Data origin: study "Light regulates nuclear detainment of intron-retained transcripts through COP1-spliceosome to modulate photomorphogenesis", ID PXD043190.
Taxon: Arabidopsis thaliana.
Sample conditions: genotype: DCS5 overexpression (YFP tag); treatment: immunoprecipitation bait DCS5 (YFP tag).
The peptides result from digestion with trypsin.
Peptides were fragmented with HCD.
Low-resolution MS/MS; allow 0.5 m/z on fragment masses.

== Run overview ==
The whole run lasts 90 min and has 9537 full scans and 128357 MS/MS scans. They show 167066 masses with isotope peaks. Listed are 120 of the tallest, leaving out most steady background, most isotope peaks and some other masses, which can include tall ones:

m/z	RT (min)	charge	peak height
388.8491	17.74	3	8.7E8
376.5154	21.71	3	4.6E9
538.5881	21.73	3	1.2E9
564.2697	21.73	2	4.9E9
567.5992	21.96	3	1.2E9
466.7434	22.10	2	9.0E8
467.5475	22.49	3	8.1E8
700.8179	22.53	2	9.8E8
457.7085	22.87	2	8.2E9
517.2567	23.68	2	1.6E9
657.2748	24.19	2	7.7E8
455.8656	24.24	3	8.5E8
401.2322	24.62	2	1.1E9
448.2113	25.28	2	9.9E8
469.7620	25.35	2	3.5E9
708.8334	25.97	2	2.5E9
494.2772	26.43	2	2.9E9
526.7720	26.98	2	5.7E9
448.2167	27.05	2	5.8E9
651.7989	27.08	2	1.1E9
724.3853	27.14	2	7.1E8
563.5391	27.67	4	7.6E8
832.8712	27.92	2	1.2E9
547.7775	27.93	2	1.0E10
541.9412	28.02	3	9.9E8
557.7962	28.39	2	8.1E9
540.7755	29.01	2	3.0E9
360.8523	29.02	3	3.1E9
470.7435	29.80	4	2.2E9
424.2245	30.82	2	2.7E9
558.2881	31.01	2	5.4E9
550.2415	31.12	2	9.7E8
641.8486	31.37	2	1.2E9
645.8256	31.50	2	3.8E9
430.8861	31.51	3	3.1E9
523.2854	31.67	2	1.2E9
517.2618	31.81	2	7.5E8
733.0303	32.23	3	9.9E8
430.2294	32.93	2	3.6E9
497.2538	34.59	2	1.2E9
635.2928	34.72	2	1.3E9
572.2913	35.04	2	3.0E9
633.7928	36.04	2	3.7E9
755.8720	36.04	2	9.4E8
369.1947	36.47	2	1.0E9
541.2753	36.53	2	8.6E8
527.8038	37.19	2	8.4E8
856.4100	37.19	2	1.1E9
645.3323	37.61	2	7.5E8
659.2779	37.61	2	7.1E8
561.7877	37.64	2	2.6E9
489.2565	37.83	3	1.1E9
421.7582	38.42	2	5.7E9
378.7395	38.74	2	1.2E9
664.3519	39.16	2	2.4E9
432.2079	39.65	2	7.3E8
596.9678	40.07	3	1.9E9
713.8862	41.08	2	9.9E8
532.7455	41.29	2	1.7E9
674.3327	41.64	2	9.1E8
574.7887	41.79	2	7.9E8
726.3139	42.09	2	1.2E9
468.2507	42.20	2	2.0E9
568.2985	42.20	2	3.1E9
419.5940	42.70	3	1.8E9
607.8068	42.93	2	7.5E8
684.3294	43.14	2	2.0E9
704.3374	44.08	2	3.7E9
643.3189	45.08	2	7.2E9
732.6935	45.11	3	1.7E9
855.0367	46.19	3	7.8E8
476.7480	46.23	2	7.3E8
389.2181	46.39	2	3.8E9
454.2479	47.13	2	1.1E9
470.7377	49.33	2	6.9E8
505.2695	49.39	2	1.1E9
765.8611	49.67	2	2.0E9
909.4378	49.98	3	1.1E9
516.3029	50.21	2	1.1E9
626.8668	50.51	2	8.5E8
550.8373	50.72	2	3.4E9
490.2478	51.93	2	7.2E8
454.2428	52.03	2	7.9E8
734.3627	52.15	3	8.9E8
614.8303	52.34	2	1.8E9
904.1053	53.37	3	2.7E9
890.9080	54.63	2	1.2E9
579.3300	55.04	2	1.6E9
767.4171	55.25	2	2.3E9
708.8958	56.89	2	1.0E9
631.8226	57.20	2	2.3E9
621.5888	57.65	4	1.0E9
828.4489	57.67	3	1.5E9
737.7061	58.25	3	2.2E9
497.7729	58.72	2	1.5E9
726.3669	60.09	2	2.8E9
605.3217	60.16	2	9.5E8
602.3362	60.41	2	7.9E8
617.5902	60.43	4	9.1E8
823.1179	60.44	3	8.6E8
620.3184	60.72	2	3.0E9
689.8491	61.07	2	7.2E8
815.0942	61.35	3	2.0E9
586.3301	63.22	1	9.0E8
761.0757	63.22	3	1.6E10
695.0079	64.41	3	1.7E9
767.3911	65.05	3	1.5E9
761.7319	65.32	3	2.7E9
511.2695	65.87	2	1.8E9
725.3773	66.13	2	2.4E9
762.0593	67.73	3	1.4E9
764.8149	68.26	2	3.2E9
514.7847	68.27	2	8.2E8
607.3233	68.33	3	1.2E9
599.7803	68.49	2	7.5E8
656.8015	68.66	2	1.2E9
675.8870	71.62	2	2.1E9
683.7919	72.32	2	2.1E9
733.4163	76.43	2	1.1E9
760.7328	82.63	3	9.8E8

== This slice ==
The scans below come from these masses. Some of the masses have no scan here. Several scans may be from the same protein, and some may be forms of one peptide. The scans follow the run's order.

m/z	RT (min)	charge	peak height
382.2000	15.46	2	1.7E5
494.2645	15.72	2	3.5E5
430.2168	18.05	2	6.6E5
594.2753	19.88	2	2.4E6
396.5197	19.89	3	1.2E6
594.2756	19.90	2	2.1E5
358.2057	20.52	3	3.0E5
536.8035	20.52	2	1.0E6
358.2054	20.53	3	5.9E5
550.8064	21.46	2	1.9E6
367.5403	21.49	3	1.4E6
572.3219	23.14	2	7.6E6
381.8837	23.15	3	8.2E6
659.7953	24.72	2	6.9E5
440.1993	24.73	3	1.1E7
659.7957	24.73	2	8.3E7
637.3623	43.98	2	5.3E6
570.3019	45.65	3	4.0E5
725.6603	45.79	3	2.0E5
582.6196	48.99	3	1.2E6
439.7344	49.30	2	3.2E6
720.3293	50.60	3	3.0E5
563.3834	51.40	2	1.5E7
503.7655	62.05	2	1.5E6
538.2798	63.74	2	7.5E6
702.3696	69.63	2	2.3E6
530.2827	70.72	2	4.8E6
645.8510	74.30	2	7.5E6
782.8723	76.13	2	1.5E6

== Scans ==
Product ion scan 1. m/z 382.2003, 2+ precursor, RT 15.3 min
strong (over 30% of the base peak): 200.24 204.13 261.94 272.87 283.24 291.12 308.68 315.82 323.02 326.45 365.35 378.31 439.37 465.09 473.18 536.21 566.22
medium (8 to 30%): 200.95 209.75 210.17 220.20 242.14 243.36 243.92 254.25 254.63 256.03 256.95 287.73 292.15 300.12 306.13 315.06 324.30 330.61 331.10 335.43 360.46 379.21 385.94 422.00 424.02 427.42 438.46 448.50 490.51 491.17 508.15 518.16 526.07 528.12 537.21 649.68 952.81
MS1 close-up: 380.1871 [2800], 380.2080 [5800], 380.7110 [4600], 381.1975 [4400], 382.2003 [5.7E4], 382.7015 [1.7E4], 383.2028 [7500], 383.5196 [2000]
Sequence: NIASSSGK
P(correct): 0.99
Source protein: Cysteine proteinase RD21A (RD21A, P43297)
Fragment ions: 204.13 is y2, 210.17 is b2-H2O, 291.12 is y3, 378.31 is y4, 379.21 is y4 M+1, 465.09 is y5, 473.18 is b5, 518.16 is y6-H2O, 536.21 is y6, 537.21 is y6 M+1

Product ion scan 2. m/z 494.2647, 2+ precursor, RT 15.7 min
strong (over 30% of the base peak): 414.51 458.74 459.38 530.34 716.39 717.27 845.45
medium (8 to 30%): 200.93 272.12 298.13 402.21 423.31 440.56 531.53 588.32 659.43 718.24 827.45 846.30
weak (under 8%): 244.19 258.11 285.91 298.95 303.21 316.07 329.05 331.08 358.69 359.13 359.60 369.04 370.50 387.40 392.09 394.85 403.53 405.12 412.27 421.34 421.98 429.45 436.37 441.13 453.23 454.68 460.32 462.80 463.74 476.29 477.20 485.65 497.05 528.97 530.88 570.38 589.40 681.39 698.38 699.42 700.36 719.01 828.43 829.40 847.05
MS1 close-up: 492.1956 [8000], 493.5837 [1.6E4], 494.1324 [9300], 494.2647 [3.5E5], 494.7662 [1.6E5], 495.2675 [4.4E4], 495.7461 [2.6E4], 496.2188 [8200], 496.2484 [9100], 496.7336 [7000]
Sequence: AAEGEAGVRK
P(correct): 0.99
Source protein: Glycolate oxidase 1 (GLO1, Q9LRR9)
Fragment ions: 244.19 is a3, 272.12 is b3, 303.21 is y2, 329.05 is b4, 402.21 is y3, 423.31 is y8²⁺, 458.74 is y9²⁺, 459.38 is y4, 460.32 is y4 M+1, 530.34 is y5, 659.43 is y6, 698.38 is y7-H2O, 699.42 is y7-NH3, 716.39 is y7, 717.27 is y7 M+1, 827.45 is y8-H2O, 845.45 is y8, 846.30 is y8 M+1

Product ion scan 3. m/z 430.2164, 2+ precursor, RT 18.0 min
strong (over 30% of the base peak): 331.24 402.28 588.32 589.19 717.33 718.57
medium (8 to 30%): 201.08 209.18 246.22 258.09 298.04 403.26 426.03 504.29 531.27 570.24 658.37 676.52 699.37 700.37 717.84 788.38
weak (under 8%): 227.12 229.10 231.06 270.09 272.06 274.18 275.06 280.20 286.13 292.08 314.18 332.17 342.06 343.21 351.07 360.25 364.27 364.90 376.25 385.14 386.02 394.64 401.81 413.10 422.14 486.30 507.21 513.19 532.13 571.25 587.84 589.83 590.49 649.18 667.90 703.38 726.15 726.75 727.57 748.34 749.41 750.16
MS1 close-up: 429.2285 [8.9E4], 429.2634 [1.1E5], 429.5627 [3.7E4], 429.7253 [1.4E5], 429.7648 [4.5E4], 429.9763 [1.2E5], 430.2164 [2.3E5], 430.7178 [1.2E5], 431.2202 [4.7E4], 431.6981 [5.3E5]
Against scan 2, this peptide measures about 128.10 Da lighter. Recurring here: scan 2's b3. Moved by the same mass: scan 2's y3 to 274.18 (y2 here), y4 to 331.24 (y3 here), y5 to 402.28 (y4 here), y6 to 531.27 (y5 here), y7 to 588.32 (y6 here).
Sequence: AAEGEAGVR
P(correct): 0.99
Source protein: Glycolate oxidase 1 (GLO1, Q9LRR9)
Fragment ions: 272.06 is b3, 274.18 is y2, 314.18 is y3-NH3, 331.24 is y3, 402.28 is y4, 403.26 is y4 M+1, 531.27 is y5, 532.13 is y5 M+1, 570.24 is y6-H2O, 588.32 is y6, 589.19 is y6 M+1, 699.37 is y7-H2O, 717.33 is y7, 788.38 is y8

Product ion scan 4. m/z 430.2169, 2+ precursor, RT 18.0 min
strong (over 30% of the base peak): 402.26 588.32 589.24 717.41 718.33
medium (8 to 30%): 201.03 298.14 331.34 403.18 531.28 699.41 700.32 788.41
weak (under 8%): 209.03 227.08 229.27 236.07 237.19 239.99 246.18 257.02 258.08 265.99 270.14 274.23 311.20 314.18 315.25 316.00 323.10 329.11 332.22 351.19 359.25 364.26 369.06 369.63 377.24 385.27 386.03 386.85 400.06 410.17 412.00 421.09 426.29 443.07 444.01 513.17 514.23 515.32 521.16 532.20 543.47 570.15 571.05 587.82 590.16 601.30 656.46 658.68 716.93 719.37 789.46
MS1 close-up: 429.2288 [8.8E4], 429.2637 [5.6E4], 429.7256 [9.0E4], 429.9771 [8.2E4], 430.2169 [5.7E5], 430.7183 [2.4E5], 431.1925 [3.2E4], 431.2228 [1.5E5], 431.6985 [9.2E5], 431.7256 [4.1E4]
The same precursor as scan 3 and at about the same time. Recurring here: scan 3's y2, y3, y4, y5, y6, y7 and y8.
Sequence: AAEGEAGVR
P(correct): 0.99
Source protein: Glycolate oxidase 1 (GLO1, Q9LRR9)
Fragment ions: 274.23 is y2, 311.20 is b4-H2O, 314.18 is y3-NH3, 329.11 is b4, 331.34 is y3, 385.27 is y4-NH3, 402.26 is y4, 403.18 is y4 M+1, 531.28 is y5, 532.20 is y5 M+1, 588.32 is y6, 589.24 is y6 M+1, 699.41 is y7-H2O, 717.41 is y7, 718.33 is y7 M+1, 788.41 is y8, 789.46 is y8 M+1

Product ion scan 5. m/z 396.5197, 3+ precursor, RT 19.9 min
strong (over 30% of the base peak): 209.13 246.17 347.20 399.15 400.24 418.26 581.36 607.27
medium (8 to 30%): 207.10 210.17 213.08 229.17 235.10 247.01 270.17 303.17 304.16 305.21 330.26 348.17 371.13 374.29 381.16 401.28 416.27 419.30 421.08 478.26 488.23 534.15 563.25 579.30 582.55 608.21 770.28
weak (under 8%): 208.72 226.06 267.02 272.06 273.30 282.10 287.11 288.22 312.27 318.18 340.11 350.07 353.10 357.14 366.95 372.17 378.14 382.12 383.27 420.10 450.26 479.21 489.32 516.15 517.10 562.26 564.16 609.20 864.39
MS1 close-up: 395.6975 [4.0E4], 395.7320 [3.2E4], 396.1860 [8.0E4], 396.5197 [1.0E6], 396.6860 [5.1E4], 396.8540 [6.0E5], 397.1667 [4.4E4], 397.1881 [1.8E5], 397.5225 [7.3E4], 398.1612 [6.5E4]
Sequence: AHPDGEYATAR
P(correct): 0.99
Source protein: Glycolate oxidase 1 (GLO1, Q9LRR9) (or a close relative)
Fragment ions: 209.13 is b2, 229.17 is y2-NH3, 246.17 is y2, 288.22 is b3-H2O, 304.16 is b6²⁺, 347.20 is y3, 418.26 is y4, 419.30 is y4 M+1, 421.08 is b8²⁺ or b4, 478.26 is b5, 479.21 is b5 M+1, 581.36 is y5, 582.55 is y5 M+1, 607.27 is b6, 608.21 is b6 M+1, 770.28 is b7, 864.39 is y8-H2O

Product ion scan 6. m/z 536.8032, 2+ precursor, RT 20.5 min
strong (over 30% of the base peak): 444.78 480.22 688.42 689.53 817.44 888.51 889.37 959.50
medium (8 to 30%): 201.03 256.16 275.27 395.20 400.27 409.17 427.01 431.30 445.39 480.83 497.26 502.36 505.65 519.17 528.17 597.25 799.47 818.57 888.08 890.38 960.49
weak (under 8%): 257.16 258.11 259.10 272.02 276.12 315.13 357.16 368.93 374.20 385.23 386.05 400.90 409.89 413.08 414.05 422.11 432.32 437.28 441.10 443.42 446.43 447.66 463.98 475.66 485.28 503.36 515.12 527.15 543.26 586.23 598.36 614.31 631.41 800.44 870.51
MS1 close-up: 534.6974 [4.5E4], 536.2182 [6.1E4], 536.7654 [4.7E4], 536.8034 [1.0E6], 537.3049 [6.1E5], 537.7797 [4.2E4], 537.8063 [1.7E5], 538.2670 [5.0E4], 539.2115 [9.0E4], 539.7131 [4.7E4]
Sequence: LAAEGEAGVKK
P(correct): 0.99
Source protein: a variant or close relative of Glycolate oxidase 1 (GLO1, Q9LRR9)
Fragment ions: 256.16 is b3, 258.11 is y2-NH3, 275.27 is y2, 374.20 is y3, 385.23 is b4, 400.27 is y8-H2O²⁺, 409.17 is y8²⁺, 431.30 is y4, 432.32 is y4 M+1, 444.78 is y9²⁺, 480.22 is y10²⁺, 485.28 is y5-NH3, 502.36 is y5, 503.36 is y5 M+1, 543.26 is a6, 631.41 is y6, 688.42 is y7, 689.53 is y7 M+1, 799.47 is y8-H2O, 817.44 is y8, 818.57 is y8 M+1, 870.51 is y9-H2O, 888.51 is y9, 889.37 is y9 M+1, 959.50 is y10, 960.49 is y10 M+1

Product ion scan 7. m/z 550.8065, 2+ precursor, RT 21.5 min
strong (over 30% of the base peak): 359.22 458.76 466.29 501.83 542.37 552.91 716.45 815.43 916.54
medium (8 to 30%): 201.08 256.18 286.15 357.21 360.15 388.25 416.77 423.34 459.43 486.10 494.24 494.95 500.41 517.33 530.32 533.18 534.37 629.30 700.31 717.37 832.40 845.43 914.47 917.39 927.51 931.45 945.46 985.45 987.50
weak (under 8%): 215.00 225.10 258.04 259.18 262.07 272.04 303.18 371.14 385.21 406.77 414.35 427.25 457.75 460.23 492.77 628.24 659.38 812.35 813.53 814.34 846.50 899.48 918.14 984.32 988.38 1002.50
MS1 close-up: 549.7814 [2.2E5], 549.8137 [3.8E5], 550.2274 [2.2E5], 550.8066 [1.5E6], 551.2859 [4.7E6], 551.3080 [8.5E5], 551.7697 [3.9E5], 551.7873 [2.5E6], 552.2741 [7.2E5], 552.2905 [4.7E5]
Compared with scan 2, the neutral mass is about 113.08 Da heavier. Recurring here: scan 2's y2, y4, y5, y6, y7, y8, y8²⁺ and y9²⁺. Moved by the same mass: scan 2's b3 to 385.21 (b4 here).
Sequence: LAAEGEAGVRK
P(correct): 0.99
Source protein: Glycolate oxidase 1 (GLO1, Q9LRR9)
Fragment ions: 256.18 is b3, 303.18 is y2, 357.21 is a4, 385.21 is b4, 423.34 is y8²⁺, 458.76 is y9²⁺, 459.43 is y4, 460.23 is y4 M+1, 494.24 is y10²⁺, 530.32 is y5, 659.38 is y6, 716.45 is y7, 717.37 is y7 M+1, 845.43 is y8, 846.50 is y8 M+1, 899.48 is y9-NH3, 916.54 is y9, 917.39 is y9 M+1, 987.50 is y10, 988.38 is y10 M+1

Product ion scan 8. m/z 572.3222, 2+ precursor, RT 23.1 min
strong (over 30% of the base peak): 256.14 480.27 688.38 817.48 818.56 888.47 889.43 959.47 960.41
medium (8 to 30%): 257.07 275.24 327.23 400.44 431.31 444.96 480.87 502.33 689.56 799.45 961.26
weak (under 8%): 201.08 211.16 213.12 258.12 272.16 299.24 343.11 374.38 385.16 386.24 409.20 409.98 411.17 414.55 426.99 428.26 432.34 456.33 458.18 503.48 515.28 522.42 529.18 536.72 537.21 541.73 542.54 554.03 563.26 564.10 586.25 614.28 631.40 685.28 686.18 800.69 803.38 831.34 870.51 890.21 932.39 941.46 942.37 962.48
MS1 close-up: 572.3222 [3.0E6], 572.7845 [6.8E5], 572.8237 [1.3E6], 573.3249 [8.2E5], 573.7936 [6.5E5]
Relative to scan 6, the neutral mass is about 71.04 Da heavier. Shared peaks include that scan's y6, y7, y8, y8²⁺, y9, y9²⁺, y10 and y10²⁺. Moved by the same mass: scan 6's b3 to 327.23 (b4 here), b4 to 456.33 (b5 here).
Sequence: ALAAEGEAGVKK
P(correct): 0.99
Source protein: a variant or close relative of Glycolate oxidase 1 (GLO1, Q9LRR9)
Fragment ions: 256.14 is b3, 275.24 is y2, 299.24 is a4, 327.23 is b4, 374.38 is y3, 400.44 is y8-H2O²⁺, 409.20 is y8²⁺, 428.26 is a5, 431.31 is y4, 432.34 is y4 M+1, 444.96 is y9²⁺, 456.33 is b5, 480.27 is y10²⁺, 502.33 is y5, 503.48 is y5 M+1, 631.40 is y6, 688.38 is y7, 689.56 is y7 M+1, 799.45 is y8-H2O, 817.48 is y8, 818.56 is y8 M+1, 870.51 is y9-H2O, 888.47 is y9, 889.43 is y9 M+1, 941.46 is y10-H2O, 942.37 is y10-H2O M+1, 959.47 is y10, 960.41 is y10 M+1

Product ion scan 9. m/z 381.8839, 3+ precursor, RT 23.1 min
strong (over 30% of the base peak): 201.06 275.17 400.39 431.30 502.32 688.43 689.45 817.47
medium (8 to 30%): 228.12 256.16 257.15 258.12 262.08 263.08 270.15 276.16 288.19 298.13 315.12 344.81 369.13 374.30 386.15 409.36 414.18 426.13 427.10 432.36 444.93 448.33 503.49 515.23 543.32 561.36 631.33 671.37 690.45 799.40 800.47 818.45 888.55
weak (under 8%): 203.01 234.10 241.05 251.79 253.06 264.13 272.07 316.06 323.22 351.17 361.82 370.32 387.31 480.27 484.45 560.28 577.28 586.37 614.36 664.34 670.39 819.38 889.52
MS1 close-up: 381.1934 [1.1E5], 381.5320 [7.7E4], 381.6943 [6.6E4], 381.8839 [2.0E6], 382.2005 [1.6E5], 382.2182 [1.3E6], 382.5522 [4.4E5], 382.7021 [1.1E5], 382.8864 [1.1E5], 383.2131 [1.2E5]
The same neutral mass as scan 8, in a different charge state and at about the same time. Recurring here: that scan's y5, y6, y7, y8, y8²⁺, y9, y9²⁺ and y10²⁺.
Sequence: ALAAEGEAGVKK
P(correct): 0.99
Source protein: a variant or close relative of Glycolate oxidase 1 (GLO1, Q9LRR9)
Fragment ions: 228.12 is a3, 251.79 is y5²⁺, 256.16 is b3, 257.15 is b6²⁺ or y2-H2O, 275.17 is y2, 344.81 is y7²⁺, 374.30 is y3, 386.15 is b9²⁺, 400.39 is y8-H2O²⁺, 409.36 is y8²⁺, 431.30 is y4, 432.36 is y4 M+1, 444.93 is y9²⁺, 480.27 is y10²⁺, 502.32 is y5, 503.49 is y5 M+1, 631.33 is y6, 670.39 is y7-H2O, 671.37 is y7-NH3, 688.43 is y7, 689.45 is y7 M+1, 799.40 is y8-H2O, 800.47 is y8-H2O M+1, 817.47 is y8, 818.45 is y8 M+1, 888.55 is y9, 889.52 is y9 M+1

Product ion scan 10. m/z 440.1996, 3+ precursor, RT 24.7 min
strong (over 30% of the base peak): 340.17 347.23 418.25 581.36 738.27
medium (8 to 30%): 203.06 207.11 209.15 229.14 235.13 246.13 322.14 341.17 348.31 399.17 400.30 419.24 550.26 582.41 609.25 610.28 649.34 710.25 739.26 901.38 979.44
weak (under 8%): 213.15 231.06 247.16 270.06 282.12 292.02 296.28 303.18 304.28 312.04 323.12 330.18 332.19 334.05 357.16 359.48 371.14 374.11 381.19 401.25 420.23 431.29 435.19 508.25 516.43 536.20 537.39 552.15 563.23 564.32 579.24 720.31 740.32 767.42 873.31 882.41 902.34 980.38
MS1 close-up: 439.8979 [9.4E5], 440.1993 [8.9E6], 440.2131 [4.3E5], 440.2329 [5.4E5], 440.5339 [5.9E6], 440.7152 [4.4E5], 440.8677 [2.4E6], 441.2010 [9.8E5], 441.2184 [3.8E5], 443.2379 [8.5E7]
Compared with scan 5, this peptide measures about 131.04 Da heavier. Shared peaks include scan 5's y2, y3, y4 and y5. Moved by the same mass: scan 5's b2 to 340.17 (b3 here), b5 to 609.25 (b6 here), b6 to 738.27 (b7 here), b7 to 901.38 (b8 here).
Sequence: MAHPDGEYATAR
P(correct): 0.99
Source protein: Glycolate oxidase 1 (GLO1, Q9LRR9) (or a close relative)
Fragment ions: 203.06 is b2, 229.14 is y2-NH3, 246.13 is y2, 322.14 is b3-H2O, 330.18 is y3-NH3, 340.17 is b3, 347.23 is y3, 400.30 is y4-H2O, 418.25 is y4, 552.15 is b5, 581.36 is y5, 582.41 is y5 M+1, 609.25 is b6, 610.28 is b6 M+1, 710.25 is y6 or a7, 720.31 is b7-H2O, 738.27 is b7, 739.26 is b7 M+1, 767.42 is y7, 882.41 is y8, 901.38 is b8, 902.34 is b8 M+1, 979.44 is y9, 980.38 is y9 M+1

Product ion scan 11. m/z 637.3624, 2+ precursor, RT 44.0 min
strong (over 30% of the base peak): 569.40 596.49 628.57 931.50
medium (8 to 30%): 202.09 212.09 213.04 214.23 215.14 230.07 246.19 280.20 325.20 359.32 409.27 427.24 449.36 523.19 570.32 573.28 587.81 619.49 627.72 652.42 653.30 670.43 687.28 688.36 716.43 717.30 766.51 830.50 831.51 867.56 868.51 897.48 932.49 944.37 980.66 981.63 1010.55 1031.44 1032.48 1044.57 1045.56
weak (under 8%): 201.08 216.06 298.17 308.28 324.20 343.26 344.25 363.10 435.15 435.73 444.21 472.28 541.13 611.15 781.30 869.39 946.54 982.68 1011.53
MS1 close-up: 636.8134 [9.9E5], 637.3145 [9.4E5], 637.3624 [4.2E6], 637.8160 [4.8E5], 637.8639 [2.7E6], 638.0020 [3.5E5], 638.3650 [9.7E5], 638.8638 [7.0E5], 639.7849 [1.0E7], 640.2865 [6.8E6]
Sequence: QTITNM(ox)PILVK
P(correct): 0.99
Source protein: a variant or close relative of Glycolate oxidase 1 (GLO1, Q9LRR9)
Fragment ions: 202.09 is a2, 212.09 is b2-H2O, 230.07 is b2, 246.19 is y2, 325.20 is b3-H2O, 343.26 is b3, 359.32 is y3, 427.24 is b4-NH3, 444.21 is b4, 472.28 is y4, 541.13 is b5-NH3, 569.40 is y5, 628.57 is precursor-H2O²⁺, 687.28 is b6-H2O, 688.36 is b6-NH3, 716.43 is y6, 717.30 is y6 M+1, 830.50 is y7, 831.51 is y7 M+1, 897.48 is b8-H2O, 931.50 is y8, 932.49 is y8 M+1, 1010.55 is b9-H2O, 1044.57 is y9

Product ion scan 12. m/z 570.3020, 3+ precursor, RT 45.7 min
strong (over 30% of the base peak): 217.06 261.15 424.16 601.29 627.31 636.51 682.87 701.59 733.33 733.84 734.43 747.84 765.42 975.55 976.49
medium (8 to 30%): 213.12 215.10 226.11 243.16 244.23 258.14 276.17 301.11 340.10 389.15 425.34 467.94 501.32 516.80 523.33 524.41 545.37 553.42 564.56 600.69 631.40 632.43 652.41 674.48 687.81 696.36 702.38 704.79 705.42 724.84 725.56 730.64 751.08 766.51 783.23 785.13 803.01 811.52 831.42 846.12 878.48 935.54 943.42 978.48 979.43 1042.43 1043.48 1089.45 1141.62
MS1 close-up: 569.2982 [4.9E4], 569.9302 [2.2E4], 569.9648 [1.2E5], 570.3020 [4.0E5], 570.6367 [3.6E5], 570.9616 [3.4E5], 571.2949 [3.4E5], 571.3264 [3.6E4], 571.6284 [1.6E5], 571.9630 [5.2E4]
Sequence: SGVGM(ox)GTKPLELVYNK
P(correct): 0.99
Source protein: Subtilisin-like protease SBT1.8 (SBT1.8, Q9ZUF6)
Fragment ions: 226.11 is b3-H2O, 243.16 is y2-H2O, 261.15 is y2, 301.11 is b4, 424.16 is y3, 425.34 is y3 M+1, 523.33 is y4, 564.56 is precursor-H2O³⁺, 631.40 is y11²⁺, 636.51 is y5, 704.79 is y12²⁺, 733.84 is y13²⁺, 734.43 is b8, 765.42 is y6, 766.51 is y6 M+1, 783.23 is y14²⁺, 811.52 is y15²⁺, 831.42 is b9, 878.48 is y7, 975.55 is y8, 976.49 is y8 M+1

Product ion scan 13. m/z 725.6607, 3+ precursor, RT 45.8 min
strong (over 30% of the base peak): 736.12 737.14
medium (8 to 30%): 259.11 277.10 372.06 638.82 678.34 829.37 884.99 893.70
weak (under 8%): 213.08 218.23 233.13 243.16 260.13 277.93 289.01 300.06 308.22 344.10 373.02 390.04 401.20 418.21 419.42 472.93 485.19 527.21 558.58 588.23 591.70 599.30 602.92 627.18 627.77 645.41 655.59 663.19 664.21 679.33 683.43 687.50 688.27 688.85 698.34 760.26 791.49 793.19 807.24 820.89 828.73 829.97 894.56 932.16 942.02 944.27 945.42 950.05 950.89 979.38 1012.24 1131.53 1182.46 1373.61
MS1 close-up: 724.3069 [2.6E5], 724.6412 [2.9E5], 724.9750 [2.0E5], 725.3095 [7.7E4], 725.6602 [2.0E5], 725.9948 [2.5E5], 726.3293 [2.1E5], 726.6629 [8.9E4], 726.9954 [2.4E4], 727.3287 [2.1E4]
Sequence: EM(ox)LEGEPPFANHEPYEAAK
P(correct): 0.99
Source protein: Serine/threonine-protein kinase VIK (VIK, Q9XI87)
Fragment ions: 218.23 is y2, 259.11 is b2-H2O, 277.10 is b2, 372.06 is b3-H2O, 373.02 is b3-H2O M+1, 401.20 is y4-NH3, 418.21 is y4, 638.82 is y11²⁺, 678.34 is y6, 687.50 is y12²⁺, 736.12 is y13²⁺, 829.37 is y15²⁺, 893.70 is y16²⁺, 950.05 is y17²⁺, 979.38 is b17²⁺, 1373.61 is y12

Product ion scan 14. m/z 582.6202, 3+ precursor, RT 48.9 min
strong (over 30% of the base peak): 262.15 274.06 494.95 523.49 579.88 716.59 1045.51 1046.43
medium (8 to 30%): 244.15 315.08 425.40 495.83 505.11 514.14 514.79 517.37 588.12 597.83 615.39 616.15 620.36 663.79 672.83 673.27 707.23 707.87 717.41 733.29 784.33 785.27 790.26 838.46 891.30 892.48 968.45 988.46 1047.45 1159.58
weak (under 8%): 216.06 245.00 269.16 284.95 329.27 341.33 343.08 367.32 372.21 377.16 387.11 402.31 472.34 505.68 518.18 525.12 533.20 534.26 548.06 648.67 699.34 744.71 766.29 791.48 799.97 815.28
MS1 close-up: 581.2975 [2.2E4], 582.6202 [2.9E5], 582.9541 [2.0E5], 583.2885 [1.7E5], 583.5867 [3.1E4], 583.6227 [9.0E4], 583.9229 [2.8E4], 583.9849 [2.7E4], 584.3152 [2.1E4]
Sequence: AGWSDAIGPTGLDKDSR
P(correct): 0.99
Source protein: Subtilisin-like protease SBT1.8 (SBT1.8, Q9ZUF6)
Fragment ions: 244.15 is y2-H2O, 262.15 is y2, 315.08 is b3, 367.32 is y6²⁺, 377.16 is y3, 494.95 is y9²⁺, 505.11 is y4, 523.49 is y10²⁺, 579.88 is y11²⁺, 588.12 is b6, 615.39 is y12²⁺, 620.36 is y5, 663.79 is y13-H2O²⁺, 672.83 is y13²⁺, 716.59 is y14²⁺, 733.29 is y6, 790.26 is y7, 891.30 is y8, 892.48 is y8 M+1, 988.46 is y9, 1045.51 is y10, 1046.43 is y10 M+1

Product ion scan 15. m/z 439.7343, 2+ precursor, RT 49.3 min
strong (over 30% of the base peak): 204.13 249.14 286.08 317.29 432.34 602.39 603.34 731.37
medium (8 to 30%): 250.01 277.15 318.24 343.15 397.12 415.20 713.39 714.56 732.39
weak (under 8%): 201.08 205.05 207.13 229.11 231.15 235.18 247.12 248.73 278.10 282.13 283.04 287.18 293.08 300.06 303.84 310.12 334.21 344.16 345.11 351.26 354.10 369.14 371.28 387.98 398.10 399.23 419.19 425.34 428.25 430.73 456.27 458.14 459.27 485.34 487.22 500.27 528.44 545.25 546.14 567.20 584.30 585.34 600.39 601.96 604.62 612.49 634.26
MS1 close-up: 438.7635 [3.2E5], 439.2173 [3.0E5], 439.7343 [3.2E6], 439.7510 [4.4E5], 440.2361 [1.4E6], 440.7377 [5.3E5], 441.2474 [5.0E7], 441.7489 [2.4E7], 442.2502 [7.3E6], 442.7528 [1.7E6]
Sequence: FEGLDLGK
P(correct): 0.99
Source protein: Glycolate oxidase 1 (GLO1, Q9LRR9) (or a close relative)
Fragment ions: 204.13 is y2, 249.14 is a2, 277.15 is b2, 317.29 is y3, 334.21 is b3, 415.20 is y4-NH3, 432.34 is y4, 585.34 is y6-NH3, 602.39 is y6, 603.34 is y6 M+1, 713.39 is y7-H2O, 714.56 is y7-H2O M+1, 731.37 is y7, 732.39 is b7

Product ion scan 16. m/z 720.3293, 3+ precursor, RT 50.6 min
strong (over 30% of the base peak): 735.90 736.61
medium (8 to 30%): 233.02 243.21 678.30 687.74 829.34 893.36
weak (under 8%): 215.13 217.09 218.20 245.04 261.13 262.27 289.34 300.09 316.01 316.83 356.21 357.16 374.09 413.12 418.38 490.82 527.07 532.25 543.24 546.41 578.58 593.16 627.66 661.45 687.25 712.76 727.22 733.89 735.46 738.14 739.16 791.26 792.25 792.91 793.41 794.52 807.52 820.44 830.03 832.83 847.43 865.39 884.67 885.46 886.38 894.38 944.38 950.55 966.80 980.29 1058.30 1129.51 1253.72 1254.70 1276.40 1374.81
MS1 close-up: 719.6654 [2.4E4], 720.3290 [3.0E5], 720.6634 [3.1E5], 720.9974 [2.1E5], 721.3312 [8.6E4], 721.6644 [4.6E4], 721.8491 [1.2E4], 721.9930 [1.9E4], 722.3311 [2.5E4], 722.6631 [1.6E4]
Against scan 13, this peptide measures about 15.99 Da lighter. Shared peaks include scan 13's y2, y4, y6, y12²⁺, y13²⁺, y15²⁺ and y16²⁺. Moved by the same mass: scan 13's b2 to 261.13.
Sequence: EMLEGEPPFANHEPYEAAK
P(correct): 0.99
Source protein: Serine/threonine-protein kinase VIK (VIK, Q9XI87)
Fragment ions: 218.20 is y2, 233.02 is a2, 243.21 is b2-H2O or b4-H2O²⁺, 261.13 is b2, 289.34 is y3, 356.21 is b3-H2O, 374.09 is b3, 418.38 is y4, 678.30 is y6, 687.74 is y12²⁺, 735.90 is y13²⁺, 807.52 is y7, 829.34 is y15²⁺, 865.39 is b8-H2O, 893.36 is y16²⁺, 944.38 is y8, 1129.51 is y10

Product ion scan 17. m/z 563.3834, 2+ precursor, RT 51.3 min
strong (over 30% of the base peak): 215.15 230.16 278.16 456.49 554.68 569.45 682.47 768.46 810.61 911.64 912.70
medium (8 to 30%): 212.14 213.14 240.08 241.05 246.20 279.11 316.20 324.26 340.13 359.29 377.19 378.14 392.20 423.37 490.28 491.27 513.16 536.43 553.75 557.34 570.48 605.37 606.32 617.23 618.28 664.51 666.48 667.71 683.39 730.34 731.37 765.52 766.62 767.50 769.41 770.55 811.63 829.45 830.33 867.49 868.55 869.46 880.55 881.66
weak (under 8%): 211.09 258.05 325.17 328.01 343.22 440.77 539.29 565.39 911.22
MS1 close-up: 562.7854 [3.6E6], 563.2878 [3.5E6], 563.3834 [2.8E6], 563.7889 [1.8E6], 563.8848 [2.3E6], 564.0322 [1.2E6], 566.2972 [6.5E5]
Sequence: TITKLPILVK
P(correct): 0.99
Source protein: Glycolate oxidase 1 (GLO1, Q9LRR9)
Fragment ions: 215.15 is b2, 246.20 is y2, 316.20 is b3, 359.29 is y3, 440.77 is b8²⁺, 456.49 is y8²⁺, 539.29 is b5-H2O, 554.68 is precursor-H2O²⁺, 557.34 is b5, 569.45 is y5, 570.48 is y5 M+1, 682.47 is y6, 683.39 is y6 M+1, 767.50 is b7, 810.61 is y7, 811.63 is y7 M+1, 880.55 is b8, 881.66 is b8 M+1, 911.64 is y8

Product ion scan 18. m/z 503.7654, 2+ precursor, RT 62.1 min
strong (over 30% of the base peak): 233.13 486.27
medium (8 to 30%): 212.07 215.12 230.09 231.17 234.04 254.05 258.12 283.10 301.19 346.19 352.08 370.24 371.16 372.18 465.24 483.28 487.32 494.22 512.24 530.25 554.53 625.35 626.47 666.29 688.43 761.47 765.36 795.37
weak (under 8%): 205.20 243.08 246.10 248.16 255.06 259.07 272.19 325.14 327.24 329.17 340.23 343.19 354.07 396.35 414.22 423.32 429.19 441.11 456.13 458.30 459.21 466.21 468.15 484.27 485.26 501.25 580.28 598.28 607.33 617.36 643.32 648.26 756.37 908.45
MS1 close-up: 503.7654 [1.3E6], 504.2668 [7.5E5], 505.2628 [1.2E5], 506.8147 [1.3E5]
Sequence: AASAAGTIMTL
P(correct): 0.99
Source protein: Glycolate oxidase 1 (GLO1, Q9LRR9) (or a close relative)
Fragment ions: 212.07 is b3-H2O, 215.12 is y2-H2O, 230.09 is b3, 233.13 is y2, 283.10 is b4-H2O, 301.19 is b4, 346.19 is y3-H2O, 354.07 is b5-H2O, 372.18 is b5, 429.19 is b6, 459.21 is y4-H2O, 512.24 is b7-H2O, 530.25 is b7, 617.36 is y6-H2O, 625.35 is b8-H2O, 626.47 is b8-H2O M+1, 643.32 is b8, 688.43 is y7-H2O, 756.37 is b9-H2O

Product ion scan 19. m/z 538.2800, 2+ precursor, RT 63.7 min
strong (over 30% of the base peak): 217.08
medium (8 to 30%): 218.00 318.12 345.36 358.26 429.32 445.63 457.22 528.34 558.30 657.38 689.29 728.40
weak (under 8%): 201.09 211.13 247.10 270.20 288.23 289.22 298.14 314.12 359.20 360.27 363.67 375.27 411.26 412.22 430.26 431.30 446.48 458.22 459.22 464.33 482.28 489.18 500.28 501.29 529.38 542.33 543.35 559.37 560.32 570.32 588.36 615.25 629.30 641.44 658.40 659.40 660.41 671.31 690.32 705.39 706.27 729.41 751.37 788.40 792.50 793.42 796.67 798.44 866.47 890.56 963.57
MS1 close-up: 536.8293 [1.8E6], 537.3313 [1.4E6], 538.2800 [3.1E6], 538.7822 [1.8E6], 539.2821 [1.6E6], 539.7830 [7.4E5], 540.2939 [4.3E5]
Sequence: ISM(ox)PIMVAPT
P(correct): 0.70
Competing matches: ISMPIM(ox)VAPT (0.30)
Source protein: Glycolate oxidase 1 (GLO1, Q9LRR9) (or a close relative)
Fragment ions for the first candidate: 201.09 is b2, 217.08 is y2, 270.20 is y3-H2O, 288.23 is y3, 500.28 is y5-H2O, 558.30 is b5, 559.37 is b5 M+1, 671.31 is b6-H2O, 689.29 is b6, 690.32 is b6 M+1, 728.40 is y7, 729.41 is y7 M+1, 788.40 is b7

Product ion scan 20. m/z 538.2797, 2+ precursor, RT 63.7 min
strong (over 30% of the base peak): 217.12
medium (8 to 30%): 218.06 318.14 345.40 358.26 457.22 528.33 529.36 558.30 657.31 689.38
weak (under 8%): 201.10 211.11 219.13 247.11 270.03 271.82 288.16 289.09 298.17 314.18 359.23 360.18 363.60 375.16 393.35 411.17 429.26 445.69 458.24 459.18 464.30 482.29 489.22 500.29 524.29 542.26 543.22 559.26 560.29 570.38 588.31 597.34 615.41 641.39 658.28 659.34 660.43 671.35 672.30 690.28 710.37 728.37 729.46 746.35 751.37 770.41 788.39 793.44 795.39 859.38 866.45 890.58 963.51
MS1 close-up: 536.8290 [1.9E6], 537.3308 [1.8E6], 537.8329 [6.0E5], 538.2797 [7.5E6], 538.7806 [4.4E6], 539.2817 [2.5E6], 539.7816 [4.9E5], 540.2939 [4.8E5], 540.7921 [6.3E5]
Sequence: ISM(ox)PIMVAPT
P(correct): 0.70
Competing matches: ISMPIM(ox)VAPT (0.25)
Source protein: Glycolate oxidase 1 (GLO1, Q9LRR9) (or a close relative)
Fragment ions for the first candidate: 201.10 is b2, 217.12 is y2, 288.16 is y3, 500.29 is y5-H2O, 558.30 is b5, 559.26 is b5 M+1, 671.35 is b6-H2O, 672.30 is b6-H2O M+1, 689.38 is b6, 690.28 is b6 M+1, 710.37 is y7-H2O, 728.37 is y7, 729.46 is y7 M+1, 770.41 is b7-H2O, 788.39 is b7, 859.38 is b8

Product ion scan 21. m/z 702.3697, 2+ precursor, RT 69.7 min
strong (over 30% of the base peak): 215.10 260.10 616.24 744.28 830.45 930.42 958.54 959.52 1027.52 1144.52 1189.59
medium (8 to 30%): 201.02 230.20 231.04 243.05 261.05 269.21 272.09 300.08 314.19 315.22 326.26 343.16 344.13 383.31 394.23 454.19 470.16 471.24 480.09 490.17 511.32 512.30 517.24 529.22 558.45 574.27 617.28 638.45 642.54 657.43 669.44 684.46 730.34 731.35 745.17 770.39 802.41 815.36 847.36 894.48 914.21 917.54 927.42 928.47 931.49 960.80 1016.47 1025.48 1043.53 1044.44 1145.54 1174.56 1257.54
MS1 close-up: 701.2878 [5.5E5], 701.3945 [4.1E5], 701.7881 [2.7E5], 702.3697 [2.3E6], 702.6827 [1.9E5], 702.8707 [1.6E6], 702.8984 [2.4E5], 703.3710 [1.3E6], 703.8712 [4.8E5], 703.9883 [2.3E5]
Sequence: TLSWKDVQWLQ
P(correct): 0.99
Source protein: Glycolate oxidase 1 (GLO1, Q9LRR9)
Fragment ions: 215.10 is b2, 260.10 is y2, 470.16 is b4-H2O, 574.27 is y4, 616.24 is b5, 731.35 is b6, 770.39 is y6-H2O, 802.41 is a7, 830.45 is b7, 958.54 is b8, 959.52 is b8 M+1, 1144.52 is b9, 1145.54 is b9 M+1, 1189.59 is y9, 1257.54 is b10

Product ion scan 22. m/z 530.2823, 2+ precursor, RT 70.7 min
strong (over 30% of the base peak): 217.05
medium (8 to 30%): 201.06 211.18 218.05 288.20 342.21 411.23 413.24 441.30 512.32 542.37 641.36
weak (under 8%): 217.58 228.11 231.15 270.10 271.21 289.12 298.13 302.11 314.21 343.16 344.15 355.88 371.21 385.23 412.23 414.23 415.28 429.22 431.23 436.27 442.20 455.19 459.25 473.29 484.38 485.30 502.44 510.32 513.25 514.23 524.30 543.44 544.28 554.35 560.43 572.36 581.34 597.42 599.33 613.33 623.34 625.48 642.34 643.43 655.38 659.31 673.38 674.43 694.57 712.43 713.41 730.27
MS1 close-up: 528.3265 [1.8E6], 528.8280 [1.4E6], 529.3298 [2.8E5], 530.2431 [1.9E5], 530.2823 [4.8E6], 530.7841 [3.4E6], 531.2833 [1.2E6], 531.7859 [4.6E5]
Sequence: ISMPIMVAPT
P(correct): 0.99
Source protein: Glycolate oxidase 1 (GLO1, Q9LRR9) (or a close relative)
Fragment ions: 201.06 is b2, 217.05 is y2, 288.20 is y3, 314.21 is b3-H2O, 411.23 is b4-H2O, 429.22 is b4, 524.30 is b5-H2O, 542.37 is b5, 543.44 is b5 M+1, 613.33 is y6-H2O, 655.38 is b6-H2O, 673.38 is b6, 674.43 is b6 M+1

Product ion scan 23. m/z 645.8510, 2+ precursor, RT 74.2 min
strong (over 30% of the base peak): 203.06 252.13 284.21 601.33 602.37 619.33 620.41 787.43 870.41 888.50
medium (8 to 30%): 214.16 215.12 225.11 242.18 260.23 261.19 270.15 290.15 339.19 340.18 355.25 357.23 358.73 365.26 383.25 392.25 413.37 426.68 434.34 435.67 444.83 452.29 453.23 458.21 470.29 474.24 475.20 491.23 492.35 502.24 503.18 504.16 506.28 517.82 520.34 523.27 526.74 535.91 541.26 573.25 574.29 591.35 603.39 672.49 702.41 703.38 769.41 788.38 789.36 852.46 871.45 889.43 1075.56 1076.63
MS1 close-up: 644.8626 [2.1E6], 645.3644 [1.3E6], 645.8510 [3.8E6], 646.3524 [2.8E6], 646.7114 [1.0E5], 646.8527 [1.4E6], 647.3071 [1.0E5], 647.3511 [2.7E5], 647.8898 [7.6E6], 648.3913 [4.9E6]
Sequence: QLDYVPATISAL
P(correct): 0.99
Source protein: Glycolate oxidase 1 (GLO1, Q9LRR9) (or a close relative)
Fragment ions: 203.06 is y2, 214.16 is a2, 225.11 is b2-NH3, 242.18 is b2, 290.15 is y3, 339.19 is b3-H2O, 340.18 is b3-NH3, 357.23 is b3, 492.35 is a4, 502.24 is b4-H2O, 503.18 is b4-NH3, 520.34 is b4, 591.35 is a5, 601.33 is b5-H2O, 619.33 is b5, 620.41 is b5 M+1, 672.49 is y7, 769.41 is b7-H2O, 787.43 is b7, 788.38 is b7 M+1, 870.41 is b8-H2O, 888.50 is b8, 889.43 is b8 M+1

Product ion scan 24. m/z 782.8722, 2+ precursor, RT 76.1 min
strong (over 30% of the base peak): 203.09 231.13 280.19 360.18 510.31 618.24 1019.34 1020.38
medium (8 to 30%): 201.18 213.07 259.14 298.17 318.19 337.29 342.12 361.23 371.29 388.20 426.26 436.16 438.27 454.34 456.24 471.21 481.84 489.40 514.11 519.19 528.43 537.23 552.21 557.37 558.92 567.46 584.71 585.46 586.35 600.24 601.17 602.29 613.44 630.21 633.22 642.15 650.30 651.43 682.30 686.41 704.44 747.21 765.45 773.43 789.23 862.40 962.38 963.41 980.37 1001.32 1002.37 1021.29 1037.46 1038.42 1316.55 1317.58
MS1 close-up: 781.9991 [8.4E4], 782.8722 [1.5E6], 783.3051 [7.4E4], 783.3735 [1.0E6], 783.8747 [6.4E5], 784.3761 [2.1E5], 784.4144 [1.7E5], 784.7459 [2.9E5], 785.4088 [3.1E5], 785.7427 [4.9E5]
Sequence: TEEEEFNTGPLSVL
P(correct): 0.99
Source protein: Small nuclear ribonucleoprotein Sm D2 (F26K9.270, Q94B79)
Fragment ions: 203.09 is a2, 213.07 is b2-H2O or y2-H2O, 231.13 is y2 or b2, 318.19 is y3, 342.12 is b3-H2O, 360.18 is b3, 361.23 is b3 M+1, 471.21 is b4-H2O, 489.40 is b4, 510.31 is y5-H2O, 528.43 is y5, 567.46 is y6-H2O, 585.46 is y6, 600.24 is b5-H2O, 618.24 is b5, 686.41 is y7, 747.21 is b6-H2O, 765.45 is b6, 862.40 is b7-NH3, 962.38 is b8-H2O, 980.37 is b8, 1019.34 is b9-H2O, 1020.38 is b9-NH3, 1021.29 is b9-NH3 M+1, 1037.46 is b9, 1038.42 is b9 M+1, 1316.55 is b12-H2O or y12-H2O, 1317.58 is b12-NH3 or y12-NH3

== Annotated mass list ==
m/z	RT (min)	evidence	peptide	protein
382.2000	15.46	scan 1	NIASSSGK	RD21A
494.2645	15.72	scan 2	AAEGEAGVRK	GLO1
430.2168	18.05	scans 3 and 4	AAEGEAGVR	GLO1
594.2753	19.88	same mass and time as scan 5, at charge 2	AHPDGEYATAR	GLO1 (or a close relative)
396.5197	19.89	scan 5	AHPDGEYATAR	GLO1 (or a close relative)
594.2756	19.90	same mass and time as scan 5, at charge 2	AHPDGEYATAR	GLO1 (or a close relative)
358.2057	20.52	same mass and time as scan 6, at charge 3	LAAEGEAGVKK	a variant or close relative of GLO1
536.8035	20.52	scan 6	LAAEGEAGVKK	a variant or close relative of GLO1
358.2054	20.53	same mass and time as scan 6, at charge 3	LAAEGEAGVKK	a variant or close relative of GLO1
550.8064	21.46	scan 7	LAAEGEAGVRK	GLO1
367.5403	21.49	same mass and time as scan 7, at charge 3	LAAEGEAGVRK	GLO1
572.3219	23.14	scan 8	ALAAEGEAGVKK	a variant or close relative of GLO1
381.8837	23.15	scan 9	ALAAEGEAGVKK	a variant or close relative of GLO1
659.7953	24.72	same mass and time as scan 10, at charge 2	MAHPDGEYATAR	GLO1 (or a close relative)
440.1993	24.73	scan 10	MAHPDGEYATAR	GLO1 (or a close relative)
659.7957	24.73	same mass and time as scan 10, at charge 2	MAHPDGEYATAR	GLO1 (or a close relative)
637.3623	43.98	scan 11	QTITNM(ox)PILVK	a variant or close relative of GLO1
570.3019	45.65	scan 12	SGVGM(ox)GTKPLELVYNK	SBT1.8
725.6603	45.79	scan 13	EM(ox)LEGEPPFANHEPYEAAK	VIK
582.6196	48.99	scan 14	AGWSDAIGPTGLDKDSR	SBT1.8
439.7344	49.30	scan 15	FEGLDLGK	GLO1 (or a close relative)
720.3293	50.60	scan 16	EMLEGEPPFANHEPYEAAK	VIK
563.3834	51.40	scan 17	TITKLPILVK	GLO1
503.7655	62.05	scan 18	AASAAGTIMTL	GLO1 (or a close relative)
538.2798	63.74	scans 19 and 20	ISM(ox)PIMVAPT (site uncertain)	GLO1 (or a close relative)
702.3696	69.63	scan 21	TLSWKDVQWLQ	GLO1
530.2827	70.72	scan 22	ISMPIMVAPT	GLO1 (or a close relative)
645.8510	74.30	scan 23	QLDYVPATISAL	GLO1 (or a close relative)
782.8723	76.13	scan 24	TEEEEFNTGPLSVL	F26K9.270

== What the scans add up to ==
- Scans 2, 3, 4, 5, 6, 7, 8, 9, 10, 11, 15, 17, 18, 19, 20, 21, 22 and 23: 14 peptides of Glycolate oxidase 1 (GLO1, Q9LRR9) or of its close relatives.
- Scans 12 and 14: 2 peptides of Subtilisin-like protease SBT1.8 (SBT1.8, Q9ZUF6). These scans cover residues 356-371 and 509-525 of its 754 residues.